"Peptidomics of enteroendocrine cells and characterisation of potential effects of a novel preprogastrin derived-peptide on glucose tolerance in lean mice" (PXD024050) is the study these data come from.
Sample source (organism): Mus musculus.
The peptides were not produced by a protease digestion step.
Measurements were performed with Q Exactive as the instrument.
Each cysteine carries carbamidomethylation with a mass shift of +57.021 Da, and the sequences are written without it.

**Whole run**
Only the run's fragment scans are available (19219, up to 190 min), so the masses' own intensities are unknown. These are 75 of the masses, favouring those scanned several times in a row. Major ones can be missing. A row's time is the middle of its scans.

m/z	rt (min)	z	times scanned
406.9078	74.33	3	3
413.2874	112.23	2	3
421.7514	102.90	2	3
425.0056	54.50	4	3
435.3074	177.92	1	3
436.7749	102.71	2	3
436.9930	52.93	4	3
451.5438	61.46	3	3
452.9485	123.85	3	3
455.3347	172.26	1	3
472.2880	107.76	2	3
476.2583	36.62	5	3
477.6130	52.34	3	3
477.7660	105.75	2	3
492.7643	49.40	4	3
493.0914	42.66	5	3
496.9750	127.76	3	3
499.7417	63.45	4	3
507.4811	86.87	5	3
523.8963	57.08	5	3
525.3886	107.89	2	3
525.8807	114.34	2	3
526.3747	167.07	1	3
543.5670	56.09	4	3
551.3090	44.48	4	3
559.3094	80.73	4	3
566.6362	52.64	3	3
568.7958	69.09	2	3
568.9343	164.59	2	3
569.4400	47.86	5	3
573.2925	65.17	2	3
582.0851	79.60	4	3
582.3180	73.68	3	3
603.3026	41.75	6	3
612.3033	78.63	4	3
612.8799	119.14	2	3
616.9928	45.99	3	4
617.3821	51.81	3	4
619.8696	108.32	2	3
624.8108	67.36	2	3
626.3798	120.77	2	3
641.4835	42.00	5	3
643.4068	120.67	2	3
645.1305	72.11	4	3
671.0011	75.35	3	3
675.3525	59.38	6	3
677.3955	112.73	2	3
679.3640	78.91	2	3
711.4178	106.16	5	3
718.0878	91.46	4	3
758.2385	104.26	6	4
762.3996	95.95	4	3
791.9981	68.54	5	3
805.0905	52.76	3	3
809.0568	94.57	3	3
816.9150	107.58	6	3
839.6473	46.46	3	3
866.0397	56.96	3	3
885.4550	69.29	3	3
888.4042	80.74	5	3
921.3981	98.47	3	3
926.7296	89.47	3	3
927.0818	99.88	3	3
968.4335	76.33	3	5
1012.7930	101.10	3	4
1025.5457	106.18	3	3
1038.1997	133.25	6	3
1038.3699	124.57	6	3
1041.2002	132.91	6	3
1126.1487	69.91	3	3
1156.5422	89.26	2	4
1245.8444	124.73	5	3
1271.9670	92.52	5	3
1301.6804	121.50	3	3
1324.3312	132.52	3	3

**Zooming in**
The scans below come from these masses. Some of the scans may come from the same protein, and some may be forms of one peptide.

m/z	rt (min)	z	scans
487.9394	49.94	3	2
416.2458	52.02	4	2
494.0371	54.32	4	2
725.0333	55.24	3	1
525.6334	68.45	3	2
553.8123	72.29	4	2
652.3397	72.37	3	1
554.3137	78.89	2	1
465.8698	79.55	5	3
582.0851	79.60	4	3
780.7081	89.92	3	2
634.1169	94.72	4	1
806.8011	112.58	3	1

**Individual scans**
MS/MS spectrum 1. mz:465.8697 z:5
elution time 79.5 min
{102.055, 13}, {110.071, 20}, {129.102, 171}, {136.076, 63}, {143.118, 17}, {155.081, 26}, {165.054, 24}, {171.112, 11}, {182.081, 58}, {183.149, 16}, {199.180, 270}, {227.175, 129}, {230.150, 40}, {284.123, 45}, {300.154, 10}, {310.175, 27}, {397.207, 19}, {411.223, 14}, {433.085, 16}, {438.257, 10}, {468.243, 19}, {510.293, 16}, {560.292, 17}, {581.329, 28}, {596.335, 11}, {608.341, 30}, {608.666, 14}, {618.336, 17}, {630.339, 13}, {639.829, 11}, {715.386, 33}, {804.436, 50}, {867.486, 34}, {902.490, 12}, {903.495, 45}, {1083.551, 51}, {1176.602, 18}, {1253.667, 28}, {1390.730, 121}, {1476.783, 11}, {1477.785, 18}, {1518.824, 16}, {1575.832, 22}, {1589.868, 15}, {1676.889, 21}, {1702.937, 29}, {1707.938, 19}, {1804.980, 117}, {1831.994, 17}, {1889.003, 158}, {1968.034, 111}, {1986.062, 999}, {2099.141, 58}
Identified fragments:
182.081	y1
310.175	y2
411.223	y3
510.293	y4
581.329	y5
867.486	y8
1083.551	y10
1253.667	y12
1390.730	y13
1518.824	y14
1589.868	y15
1702.937	y16
1831.994	y17
1889.003	y18
630.339	y18³⁺
1986.062	y19
2099.141	y20
227.175	b2
618.336	y12-H2O²⁺
1968.034	y19-H2O
199.180	a2
143.118	internal-AV-CO
155.081	internal-PG
171.112	internal-AV
230.150	internal-TK
284.123	internal-PGE
300.154	internal-GEL
397.207	internal-LPGE
468.243	internal-PGELA
596.335	internal-PGELAK
102.055	immonium E
110.071	immonium H
136.076	immonium Y
Suggested sequence: LLLPGELAKHAVSEGTKAVTKY (confident, 99%)

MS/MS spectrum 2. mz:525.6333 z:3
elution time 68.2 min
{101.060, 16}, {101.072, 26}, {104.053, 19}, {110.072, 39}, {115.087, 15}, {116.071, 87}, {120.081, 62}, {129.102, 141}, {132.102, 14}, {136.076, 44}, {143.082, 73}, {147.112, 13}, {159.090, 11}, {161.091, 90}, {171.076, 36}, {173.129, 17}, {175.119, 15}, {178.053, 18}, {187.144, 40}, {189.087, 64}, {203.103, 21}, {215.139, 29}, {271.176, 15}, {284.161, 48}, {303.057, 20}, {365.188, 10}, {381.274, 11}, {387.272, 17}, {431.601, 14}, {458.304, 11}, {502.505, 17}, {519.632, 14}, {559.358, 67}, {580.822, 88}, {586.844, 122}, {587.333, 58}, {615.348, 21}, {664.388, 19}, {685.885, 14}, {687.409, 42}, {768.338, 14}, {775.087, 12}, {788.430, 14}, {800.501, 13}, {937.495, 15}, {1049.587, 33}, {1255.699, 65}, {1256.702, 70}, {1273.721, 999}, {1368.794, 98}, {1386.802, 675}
Identified fragments:
132.102	y1
387.272	y3
458.304	y4
559.358	y5
687.409	y6
800.501	y7
586.844	y10²⁺
1273.721	y11
1386.802	y12
189.087	b2
271.176	y2-NH3
1255.699	y11-H2O
1256.702	y11-NH3
1368.794	y12-H2O
171.076	b2-H2O
284.161	b3-H2O
161.091	a2
519.632	prec-H2O³⁺
187.144	internal-TI-CO
215.139	internal-TI
101.072	immonium Q
Suggested sequence: STITSREIQTAVRL (confident, 99%)

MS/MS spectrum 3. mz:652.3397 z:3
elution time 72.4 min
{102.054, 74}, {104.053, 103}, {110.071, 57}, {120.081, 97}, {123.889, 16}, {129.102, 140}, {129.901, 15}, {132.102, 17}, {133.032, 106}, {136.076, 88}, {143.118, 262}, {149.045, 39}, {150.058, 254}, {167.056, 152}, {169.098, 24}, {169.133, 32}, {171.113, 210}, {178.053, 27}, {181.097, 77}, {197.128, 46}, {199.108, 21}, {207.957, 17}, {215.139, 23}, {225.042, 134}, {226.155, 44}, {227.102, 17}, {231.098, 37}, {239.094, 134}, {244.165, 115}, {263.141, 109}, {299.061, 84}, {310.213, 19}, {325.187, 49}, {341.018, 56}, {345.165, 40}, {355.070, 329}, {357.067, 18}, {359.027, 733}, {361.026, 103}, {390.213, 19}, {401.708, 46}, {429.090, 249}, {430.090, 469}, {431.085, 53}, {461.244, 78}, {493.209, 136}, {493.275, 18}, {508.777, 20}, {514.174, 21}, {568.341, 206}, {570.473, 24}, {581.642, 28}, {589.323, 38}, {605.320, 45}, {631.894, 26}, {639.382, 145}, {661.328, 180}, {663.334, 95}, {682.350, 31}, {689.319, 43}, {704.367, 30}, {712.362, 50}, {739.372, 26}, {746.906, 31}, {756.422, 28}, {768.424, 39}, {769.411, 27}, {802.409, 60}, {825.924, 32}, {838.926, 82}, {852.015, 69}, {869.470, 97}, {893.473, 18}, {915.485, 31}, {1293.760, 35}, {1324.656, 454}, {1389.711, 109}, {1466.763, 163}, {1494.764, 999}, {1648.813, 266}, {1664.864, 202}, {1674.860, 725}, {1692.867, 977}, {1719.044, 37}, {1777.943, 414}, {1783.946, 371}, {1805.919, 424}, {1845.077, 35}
Identified fragments:
150.058	y1
263.141	y2
461.244	y4
171.113	b2
739.372	b7
605.320	b11²⁺
1324.656	b12
712.362	b13²⁺
1494.764	b14
1692.867	b16
1674.860	b16-H2O
143.118	a2
1466.763	a14
1664.864	a16
169.098	internal-AP
181.097	internal-PT-H2O
197.128	internal-TL-H2O
199.108	internal-PT
215.139	internal-TL
227.102	internal-PE
102.054	immonium E
104.053	immonium M
Suggested sequence: GLDARPEVTRNDVAPTLM (fairly confident, 90%)

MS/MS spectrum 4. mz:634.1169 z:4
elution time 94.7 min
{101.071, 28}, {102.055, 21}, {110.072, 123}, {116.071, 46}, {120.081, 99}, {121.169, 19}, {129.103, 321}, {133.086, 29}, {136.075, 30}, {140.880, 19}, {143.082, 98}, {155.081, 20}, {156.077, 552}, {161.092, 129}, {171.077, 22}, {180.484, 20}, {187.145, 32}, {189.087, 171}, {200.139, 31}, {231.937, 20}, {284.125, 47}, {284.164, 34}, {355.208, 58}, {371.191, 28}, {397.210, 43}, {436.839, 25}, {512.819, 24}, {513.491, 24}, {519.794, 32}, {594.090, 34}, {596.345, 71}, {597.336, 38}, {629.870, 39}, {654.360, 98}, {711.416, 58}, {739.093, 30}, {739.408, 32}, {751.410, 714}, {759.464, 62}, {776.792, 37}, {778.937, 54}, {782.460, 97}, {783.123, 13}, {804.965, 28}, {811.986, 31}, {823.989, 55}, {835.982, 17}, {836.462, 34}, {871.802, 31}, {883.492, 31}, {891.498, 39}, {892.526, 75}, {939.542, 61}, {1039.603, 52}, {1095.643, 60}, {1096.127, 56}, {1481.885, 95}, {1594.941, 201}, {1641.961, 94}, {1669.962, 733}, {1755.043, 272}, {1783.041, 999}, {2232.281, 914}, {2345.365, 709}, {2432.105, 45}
Against scan 2, this peptide measures about 958.56 Da heavier. The peaks in common include scan 2's b2. Shifted by that mass: that scan's y11 to 2232.281 (y20 here), y12 to 2345.365 (y21 here).
Identified fragments:
156.077	y1
355.208	y3
597.336	y5
654.360	y6
751.410	y7
759.464	y14²⁺
2232.281	y20
2345.365	y21
782.460	y21³⁺
189.087	b2
778.937	b14²⁺
1669.962	b15
1783.041	b16
171.077	b2-H2O
284.164	b3-H2O
161.092	a2
1641.961	a15
1755.043	a16
155.081	internal-PG
200.139	internal-AK
284.125	internal-PGE
371.191	internal-EIQ
397.210	internal-LPGE
101.071	immonium Q
102.055	immonium E
110.072	immonium H
Suggested sequence: STITSREIQTAVRLLLPGELAKH (fairly confident, 90%)

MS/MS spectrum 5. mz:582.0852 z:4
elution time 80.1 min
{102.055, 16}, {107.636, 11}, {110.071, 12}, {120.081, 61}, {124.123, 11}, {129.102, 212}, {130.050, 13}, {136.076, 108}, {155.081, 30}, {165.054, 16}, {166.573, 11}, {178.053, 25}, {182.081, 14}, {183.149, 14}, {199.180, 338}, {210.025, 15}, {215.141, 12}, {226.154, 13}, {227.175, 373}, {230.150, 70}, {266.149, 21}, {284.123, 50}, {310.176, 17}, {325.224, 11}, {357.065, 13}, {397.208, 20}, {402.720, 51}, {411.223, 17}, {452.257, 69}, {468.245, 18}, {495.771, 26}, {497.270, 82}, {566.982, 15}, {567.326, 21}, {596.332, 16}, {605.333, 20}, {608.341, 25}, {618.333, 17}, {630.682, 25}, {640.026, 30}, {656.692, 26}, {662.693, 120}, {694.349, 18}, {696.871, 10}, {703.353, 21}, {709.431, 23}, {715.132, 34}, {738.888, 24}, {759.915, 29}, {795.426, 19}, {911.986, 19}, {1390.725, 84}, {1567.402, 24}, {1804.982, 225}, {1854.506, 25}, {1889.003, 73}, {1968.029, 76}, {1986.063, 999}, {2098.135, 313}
The same neutral mass as scan 1, in a different charge state. Shared peaks include scan 1's b2, y1, y2, y3, y13, y18 and y19.
Identified fragments:
182.081	y1
310.176	y2
411.223	y3
1390.725	y13
759.915	y14²⁺
1889.003	y18
1986.063	y19
662.693	y19³⁺
497.270	y19⁴⁺
227.175	b2
618.333	y12-H2O²⁺
199.180	a2
155.081	internal-PG
230.150	internal-TK
284.123	internal-PGE
397.208	internal-LPGE
468.245	internal-PGELA
102.055	immonium E
110.071	immonium H
136.076	immonium Y
Suggested sequence: LLLPGELAKHAVSEGTKAVTKY (fairly confident, 90%)

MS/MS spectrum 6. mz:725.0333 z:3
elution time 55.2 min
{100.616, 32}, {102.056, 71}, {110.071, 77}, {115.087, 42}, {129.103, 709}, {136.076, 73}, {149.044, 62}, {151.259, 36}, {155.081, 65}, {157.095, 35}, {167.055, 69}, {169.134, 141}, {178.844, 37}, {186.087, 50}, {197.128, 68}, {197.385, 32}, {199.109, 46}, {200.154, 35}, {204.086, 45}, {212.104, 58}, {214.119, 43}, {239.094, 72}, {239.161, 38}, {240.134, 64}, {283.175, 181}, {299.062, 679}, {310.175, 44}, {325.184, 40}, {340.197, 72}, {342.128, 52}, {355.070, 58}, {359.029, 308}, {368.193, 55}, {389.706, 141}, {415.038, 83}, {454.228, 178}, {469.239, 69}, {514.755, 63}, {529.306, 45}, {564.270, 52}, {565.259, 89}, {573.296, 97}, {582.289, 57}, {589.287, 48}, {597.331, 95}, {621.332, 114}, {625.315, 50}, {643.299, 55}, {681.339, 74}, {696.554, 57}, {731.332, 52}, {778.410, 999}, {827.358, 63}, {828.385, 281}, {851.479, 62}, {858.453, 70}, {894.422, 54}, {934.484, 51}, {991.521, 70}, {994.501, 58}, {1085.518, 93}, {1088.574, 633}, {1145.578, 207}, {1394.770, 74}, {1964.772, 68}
Identified fragments:
310.175	y2
199.109	y3²⁺
454.228	y4
582.289	y5
778.410	y7
389.706	y7²⁺
934.484	y9
991.521	y10
1088.574	y11
1145.578	y12
573.296	y12²⁺
643.299	b7
828.385	b9
514.755	b11²⁺
1085.518	b12
564.270	y5-H2O
565.259	y5-NH3
129.103	internal-GV-CO
155.081	internal-GP
157.095	internal-GV
169.134	internal-VP-CO
186.087	internal-AN
197.128	internal-VP
212.104	internal-GPG
214.119	internal-NV
325.184	internal-PVQ
469.239	internal-PVQGS
597.331	internal-PVQGSK
102.056	immonium E
136.076	immonium Y
Suggested sequence: GEKGAEAANVTGPGGVPVQGSKY (confident, 99%)

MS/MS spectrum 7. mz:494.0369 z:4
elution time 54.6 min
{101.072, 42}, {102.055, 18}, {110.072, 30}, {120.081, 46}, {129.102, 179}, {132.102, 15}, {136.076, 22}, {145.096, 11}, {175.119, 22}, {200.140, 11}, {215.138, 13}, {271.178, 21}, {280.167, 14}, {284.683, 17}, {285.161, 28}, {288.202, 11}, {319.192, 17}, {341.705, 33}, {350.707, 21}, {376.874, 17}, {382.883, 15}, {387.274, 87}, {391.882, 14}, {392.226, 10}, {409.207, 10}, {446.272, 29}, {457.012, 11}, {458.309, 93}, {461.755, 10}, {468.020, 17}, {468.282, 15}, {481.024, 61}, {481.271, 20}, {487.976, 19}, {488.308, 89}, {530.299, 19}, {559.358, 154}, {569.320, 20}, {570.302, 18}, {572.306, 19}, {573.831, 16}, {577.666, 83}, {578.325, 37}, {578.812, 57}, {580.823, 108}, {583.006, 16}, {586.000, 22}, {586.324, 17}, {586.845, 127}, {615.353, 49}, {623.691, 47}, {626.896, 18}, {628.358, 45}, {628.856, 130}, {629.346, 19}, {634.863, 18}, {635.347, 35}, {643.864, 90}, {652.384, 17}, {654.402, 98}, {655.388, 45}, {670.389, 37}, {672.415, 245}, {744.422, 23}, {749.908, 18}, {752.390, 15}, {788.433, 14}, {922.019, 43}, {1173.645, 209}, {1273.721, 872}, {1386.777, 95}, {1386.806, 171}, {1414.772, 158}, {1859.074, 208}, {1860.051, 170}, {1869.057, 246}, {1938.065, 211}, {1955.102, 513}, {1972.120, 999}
Against scan 2, the neutral mass is about 398.24 Da heavier. Recurring here: scan 2's y1, y3, y4, y5, y10²⁺, y11 and y12.
Identified fragments:
132.102	y1
288.202	y2
387.274	y3
458.309	y4
559.358	y5
586.845	y10²⁺
1273.721	y11
1386.806	y12
744.422	y13²⁺
577.666	y15³⁺
1859.074	y16
350.707	b6²⁺
1173.645	b10
391.882	b10³⁺
643.864	b11²⁺
1414.772	b12
271.178	y2-NH3
670.389	y6-NH3
628.358	y11-H2O²⁺
628.856	y11-NH3²⁺
569.320	b5-H2O
570.302	b5-NH3
285.161	b5-H2O²⁺
341.705	b6-H2O²⁺
392.226	b7-H2O²⁺
578.812	b10-NH3²⁺
634.863	b11-H2O²⁺
635.347	b11-NH3²⁺
749.908	b13-NH3²⁺
1386.777	a12
215.138	internal-TI
101.072	immonium Q
102.055	immonium E
Suggested sequence: NKRSTITSREIQTAVRL (confident, 99%)

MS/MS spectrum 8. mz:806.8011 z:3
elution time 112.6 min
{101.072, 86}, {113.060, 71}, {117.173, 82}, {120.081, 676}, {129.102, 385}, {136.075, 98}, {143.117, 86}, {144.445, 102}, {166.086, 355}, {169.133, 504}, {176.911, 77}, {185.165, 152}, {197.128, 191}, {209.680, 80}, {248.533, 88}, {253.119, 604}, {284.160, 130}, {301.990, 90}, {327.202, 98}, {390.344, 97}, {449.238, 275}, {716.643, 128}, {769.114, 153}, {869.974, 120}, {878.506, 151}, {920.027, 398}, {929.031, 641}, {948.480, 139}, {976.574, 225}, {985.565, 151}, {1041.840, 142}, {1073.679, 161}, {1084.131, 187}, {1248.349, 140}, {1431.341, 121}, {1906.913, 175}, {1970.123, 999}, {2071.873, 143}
Identified fragments:
166.086	y1
253.119	y2
449.238	y4
327.202	b3
878.506	b15²⁺
929.031	b16²⁺
1970.123	b17
985.565	b17²⁺
920.027	b16-H2O²⁺
976.574	b17-H2O²⁺
185.165	a2
169.133	internal-PV-CO
197.128	internal-PV
284.160	internal-PVS
101.072	immonium Q
120.081	immonium F
Suggested sequence: LVNLQHLDLLNNRLVTLPVSF (fairly confident, 90%)

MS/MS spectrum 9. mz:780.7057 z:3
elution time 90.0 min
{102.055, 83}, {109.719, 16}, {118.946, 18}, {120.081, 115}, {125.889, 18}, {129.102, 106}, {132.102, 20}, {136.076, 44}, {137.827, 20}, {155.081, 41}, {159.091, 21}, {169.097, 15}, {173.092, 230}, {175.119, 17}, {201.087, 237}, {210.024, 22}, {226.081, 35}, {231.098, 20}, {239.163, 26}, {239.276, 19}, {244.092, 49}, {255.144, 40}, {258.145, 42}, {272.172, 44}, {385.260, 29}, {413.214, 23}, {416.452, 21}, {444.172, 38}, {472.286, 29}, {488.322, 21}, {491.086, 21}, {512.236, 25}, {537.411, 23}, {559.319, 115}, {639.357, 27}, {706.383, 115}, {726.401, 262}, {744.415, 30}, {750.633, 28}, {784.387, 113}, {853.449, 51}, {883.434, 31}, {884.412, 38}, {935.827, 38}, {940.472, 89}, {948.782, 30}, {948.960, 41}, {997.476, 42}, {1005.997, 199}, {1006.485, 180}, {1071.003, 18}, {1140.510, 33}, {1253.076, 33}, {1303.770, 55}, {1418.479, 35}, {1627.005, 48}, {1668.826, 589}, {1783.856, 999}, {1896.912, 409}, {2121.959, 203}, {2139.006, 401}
Identified fragments:
175.119	y1
272.172	y2
385.260	y3
472.286	y4
559.319	y5
706.383	y6
853.449	y7
940.472	y8
784.387	y13²⁺
1668.826	y14
1783.856	y15
1896.912	y16
948.960	y16²⁺
1005.997	y17²⁺
201.087	b2
444.172	b4
255.144	y2-NH3
883.434	y15-H2O²⁺
997.476	y17-NH3²⁺
173.092	a2
226.081	internal-EN-H2O
244.092	internal-EN
102.055	immonium E
120.081	immonium F
159.091	immonium W
Suggested sequence: AEENLDTNRWGNSFFSSLPR (confident, 99%)

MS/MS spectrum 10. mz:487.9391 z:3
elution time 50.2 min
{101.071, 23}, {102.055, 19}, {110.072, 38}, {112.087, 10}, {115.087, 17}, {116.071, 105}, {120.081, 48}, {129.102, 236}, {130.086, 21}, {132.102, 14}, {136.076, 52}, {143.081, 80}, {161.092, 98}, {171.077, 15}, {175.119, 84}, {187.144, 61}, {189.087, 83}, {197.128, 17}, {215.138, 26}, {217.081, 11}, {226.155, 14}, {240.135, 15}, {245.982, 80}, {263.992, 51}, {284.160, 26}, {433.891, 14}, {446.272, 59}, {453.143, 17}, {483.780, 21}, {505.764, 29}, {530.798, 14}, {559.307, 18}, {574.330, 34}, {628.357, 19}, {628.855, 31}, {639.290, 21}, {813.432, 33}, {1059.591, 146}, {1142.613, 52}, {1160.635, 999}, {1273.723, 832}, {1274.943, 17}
Relative to scan 2, this peptide measures about 113.08 Da lighter. Recurring here: scan 2's b2. Shifted by that mass: scan 2's y5 to 446.272 (y4 here), y6 to 574.330 (y5 here), y11 to 1160.635 (y10 here), y12 to 1273.723 (y11 here).
Identified fragments:
175.119	y1
446.272	y4
574.330	y5
1059.591	y9
1160.635	y10
1273.723	y11
189.087	b2
628.357	y11-H2O²⁺
628.855	y11-NH3²⁺
171.077	b2-H2O
284.160	b3-H2O
161.092	a2
187.144	internal-TI-CO
197.128	internal-TI-H2O
215.138	internal-TI
101.071	immonium Q
102.055	immonium E
112.087	immonium R-NH3
Suggested sequence: STITSREIQTAVR (confident, 98%)

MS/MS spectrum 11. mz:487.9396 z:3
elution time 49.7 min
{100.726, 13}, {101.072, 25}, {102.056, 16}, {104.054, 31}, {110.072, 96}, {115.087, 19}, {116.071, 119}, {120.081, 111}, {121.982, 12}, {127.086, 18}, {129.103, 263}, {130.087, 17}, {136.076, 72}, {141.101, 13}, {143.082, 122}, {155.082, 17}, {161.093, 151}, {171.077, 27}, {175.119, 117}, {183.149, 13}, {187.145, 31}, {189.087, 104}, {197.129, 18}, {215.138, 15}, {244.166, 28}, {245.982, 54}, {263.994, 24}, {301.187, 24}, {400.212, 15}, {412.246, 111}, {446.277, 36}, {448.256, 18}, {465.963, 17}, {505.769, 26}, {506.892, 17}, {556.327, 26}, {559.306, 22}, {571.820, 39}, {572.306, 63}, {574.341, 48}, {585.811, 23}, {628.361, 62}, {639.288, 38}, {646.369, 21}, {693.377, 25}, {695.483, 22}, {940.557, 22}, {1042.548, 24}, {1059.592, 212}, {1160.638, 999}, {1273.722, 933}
The same precursor as scan 10. Shared peaks include scan 10's b2, y1, y4, y5, y9, y10 and y11.
Identified fragments:
175.119	y1
446.277	y4
574.341	y5
1059.592	y9
1160.638	y10
1273.722	y11
189.087	b2
559.306	b10²⁺
556.327	y5-H2O
571.820	y10-H2O²⁺
572.306	y10-NH3²⁺
628.361	y11-H2O²⁺
171.077	b2-H2O
585.811	b11-H2O²⁺
161.093	a2
187.145	internal-TI-CO
197.129	internal-TI-H2O
215.138	internal-TI
101.072	immonium Q
102.056	immonium E
Suggested sequence: STITSREIQTAVR (fairly confident, 95%)

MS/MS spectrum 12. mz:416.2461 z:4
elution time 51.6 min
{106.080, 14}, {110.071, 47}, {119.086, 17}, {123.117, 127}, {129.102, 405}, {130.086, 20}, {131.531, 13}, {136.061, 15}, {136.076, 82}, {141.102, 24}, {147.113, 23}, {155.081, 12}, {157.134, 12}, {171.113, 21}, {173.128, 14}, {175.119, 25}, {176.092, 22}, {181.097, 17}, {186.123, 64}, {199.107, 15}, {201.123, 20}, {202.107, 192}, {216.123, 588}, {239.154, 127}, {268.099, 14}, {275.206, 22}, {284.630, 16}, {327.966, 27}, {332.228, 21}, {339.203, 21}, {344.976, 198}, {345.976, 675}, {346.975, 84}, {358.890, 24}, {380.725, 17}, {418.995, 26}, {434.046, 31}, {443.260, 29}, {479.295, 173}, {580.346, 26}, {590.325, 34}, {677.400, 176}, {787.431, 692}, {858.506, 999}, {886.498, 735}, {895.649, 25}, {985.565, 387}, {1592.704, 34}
Identified fragments:
147.113	y1
275.206	y2
332.228	y3
479.295	y4
580.346	y5
677.400	y6
339.203	y6²⁺
787.431	b6
886.498	b7
985.565	b8
129.102	y1-H2O
130.086	y1-NH3
858.506	y8-NH3
171.113	internal-PT-CO
181.097	internal-PT-H2O
186.123	internal-GK
199.107	internal-PT
Suggested sequence: NRRFVNVVPTFGKK (confident, 99%)

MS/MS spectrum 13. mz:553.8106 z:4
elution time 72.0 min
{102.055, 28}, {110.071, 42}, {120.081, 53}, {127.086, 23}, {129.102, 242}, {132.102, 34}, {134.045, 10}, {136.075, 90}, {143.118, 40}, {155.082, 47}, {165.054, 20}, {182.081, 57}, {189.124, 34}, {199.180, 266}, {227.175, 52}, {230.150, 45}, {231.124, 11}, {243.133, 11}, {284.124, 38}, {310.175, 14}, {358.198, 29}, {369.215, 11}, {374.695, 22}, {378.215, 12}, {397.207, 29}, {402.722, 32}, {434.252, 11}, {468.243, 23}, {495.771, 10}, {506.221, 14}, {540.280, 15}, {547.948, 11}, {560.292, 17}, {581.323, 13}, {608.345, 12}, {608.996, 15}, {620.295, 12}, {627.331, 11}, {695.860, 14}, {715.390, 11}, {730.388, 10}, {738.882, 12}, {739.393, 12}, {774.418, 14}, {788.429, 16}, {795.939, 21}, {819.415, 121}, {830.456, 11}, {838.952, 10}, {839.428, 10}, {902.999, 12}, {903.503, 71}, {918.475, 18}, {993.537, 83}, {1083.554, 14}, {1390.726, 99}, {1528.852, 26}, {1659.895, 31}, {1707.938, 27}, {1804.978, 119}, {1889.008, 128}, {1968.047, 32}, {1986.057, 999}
Relative to scan 5, the neutral mass is about 113.10 Da lighter. The peaks in common include that scan's b2, y1, y2, y13, y18 and y19.
Identified fragments:
182.081	y1
310.175	y2
581.323	y5
434.252	y8²⁺
1083.554	y10
627.331	y12²⁺
1390.726	y13
695.860	y13²⁺
1889.008	y18
1986.057	y19
993.537	y19²⁺
227.175	b2
1968.047	y19-H2O
199.180	a2
127.086	internal-PG-CO
155.082	internal-PG
230.150	internal-TK
243.133	internal-EL
284.124	internal-PGE
397.207	internal-LPGE
468.243	internal-PGELA
102.055	immonium E
110.071	immonium H
136.075	immonium Y
Suggested sequence: LLPGELAKHAVSEGTKAVTKY (fairly confident, 90%)

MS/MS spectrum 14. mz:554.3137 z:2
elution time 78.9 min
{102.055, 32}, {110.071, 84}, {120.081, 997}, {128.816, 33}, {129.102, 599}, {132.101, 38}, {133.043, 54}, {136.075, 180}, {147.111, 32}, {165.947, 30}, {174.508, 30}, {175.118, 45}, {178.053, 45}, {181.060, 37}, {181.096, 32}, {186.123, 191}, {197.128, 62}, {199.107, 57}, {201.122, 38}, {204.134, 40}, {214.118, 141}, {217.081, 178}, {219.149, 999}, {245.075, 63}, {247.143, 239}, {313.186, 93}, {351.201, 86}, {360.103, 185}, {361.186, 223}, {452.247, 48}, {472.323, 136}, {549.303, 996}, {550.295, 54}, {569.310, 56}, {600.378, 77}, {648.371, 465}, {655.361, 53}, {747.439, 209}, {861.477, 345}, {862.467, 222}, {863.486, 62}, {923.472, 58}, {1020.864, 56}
Identified fragments:
147.111	y1
204.134	y2
351.201	y3
452.247	y4
549.303	y5
648.371	y6
747.439	y7
861.477	y8
247.143	b2
361.186	b3
129.102	y1-H2O
186.123	y2-H2O
219.149	a2
181.096	internal-PT-H2O
197.128	internal-VP
199.107	internal-PT
214.118	internal-VN
313.186	internal-VNV
120.081	immonium F
Suggested sequence: FVNVVPTFGK (confident, 99%)

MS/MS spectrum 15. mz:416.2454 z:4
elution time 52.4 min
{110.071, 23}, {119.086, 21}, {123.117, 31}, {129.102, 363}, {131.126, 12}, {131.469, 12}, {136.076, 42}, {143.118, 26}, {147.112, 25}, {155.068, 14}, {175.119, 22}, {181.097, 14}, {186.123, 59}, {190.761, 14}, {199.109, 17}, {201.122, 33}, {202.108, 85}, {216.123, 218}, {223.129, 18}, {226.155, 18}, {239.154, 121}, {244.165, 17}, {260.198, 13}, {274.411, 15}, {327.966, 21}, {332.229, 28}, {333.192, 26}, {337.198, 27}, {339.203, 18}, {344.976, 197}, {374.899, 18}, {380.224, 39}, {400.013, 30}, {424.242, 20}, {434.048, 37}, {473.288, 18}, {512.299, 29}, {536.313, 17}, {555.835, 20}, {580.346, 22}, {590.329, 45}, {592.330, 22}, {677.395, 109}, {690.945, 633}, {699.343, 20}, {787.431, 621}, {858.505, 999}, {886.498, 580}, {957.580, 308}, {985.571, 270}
Same precursor as scan 12. The peaks in common include scan 12's b6, b7, b8, y1, y3, y5, y6 and y6²⁺.
Identified fragments:
147.112	y1
332.229	y3
580.346	y5
677.395	y6
339.203	y6²⁺
337.198	b5²⁺
787.431	b6
886.498	b7
985.571	b8
592.330	b10²⁺
129.102	y1-H2O
380.224	y7-NH3²⁺
858.505	y8-NH3
536.313	y10-NH3²⁺
181.097	internal-PT-H2O
186.123	internal-GK
199.109	internal-PT
333.192	internal-FGK
Suggested sequence: NRRFVNVVPTFGKK (confident, 99%)

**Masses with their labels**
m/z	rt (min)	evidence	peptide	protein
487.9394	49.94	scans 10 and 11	STITSREIQTAVR	H2bc4 (or a close relative)
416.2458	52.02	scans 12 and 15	NRRFVNVVPTFGKK	Fau
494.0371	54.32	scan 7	NKRSTITSREIQTAVRL	H2bc4 (or a close relative)
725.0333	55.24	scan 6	GEKGAEAANVTGPGGVPVQGSKY	Ybx1
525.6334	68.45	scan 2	STITSREIQTAVRL	H2bc4 (or a close relative)
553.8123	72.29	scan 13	LLPGELAKHAVSEGTKAVTKY	H2bc4 (or a close relative)
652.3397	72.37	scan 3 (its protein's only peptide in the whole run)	GLDARPEVTRNDVAPTLM	Cdh1 (rests on one peptide)
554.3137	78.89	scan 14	FVNVVPTFGK	Fau
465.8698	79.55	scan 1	LLLPGELAKHAVSEGTKAVTKY	H2bc4 (or a close relative)
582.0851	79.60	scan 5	LLLPGELAKHAVSEGTKAVTKY	H2bc4 (or a close relative)
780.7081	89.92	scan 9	AEENLDTNRWGNSFFSSLPR	Itln1 (or a close relative)
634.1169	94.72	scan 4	STITSREIQTAVRLLLPGELAKH	H2bc4 (or a close relative)
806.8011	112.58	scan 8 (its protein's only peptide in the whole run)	LVNLQHLDLLNNRLVTLPVSF	Lrrc59 (rests on one peptide)

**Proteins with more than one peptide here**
- Scans 1, 2, 4, 5, 7, 10, 11 and 13: 6 peptides of Histone H2B type 1-C/E/G (H2bc4, Q6ZWY9). These scans cover residues 85-122 of its 126 residues. Each could also come from a close relative.
- Scans 12, 14 and 15: 2 peptides of Ubiquitin-like FUBI-ribosomal protein eS30 fusion protein (Fau, P62862). These scans cover residues 113-126 of its 133 residues.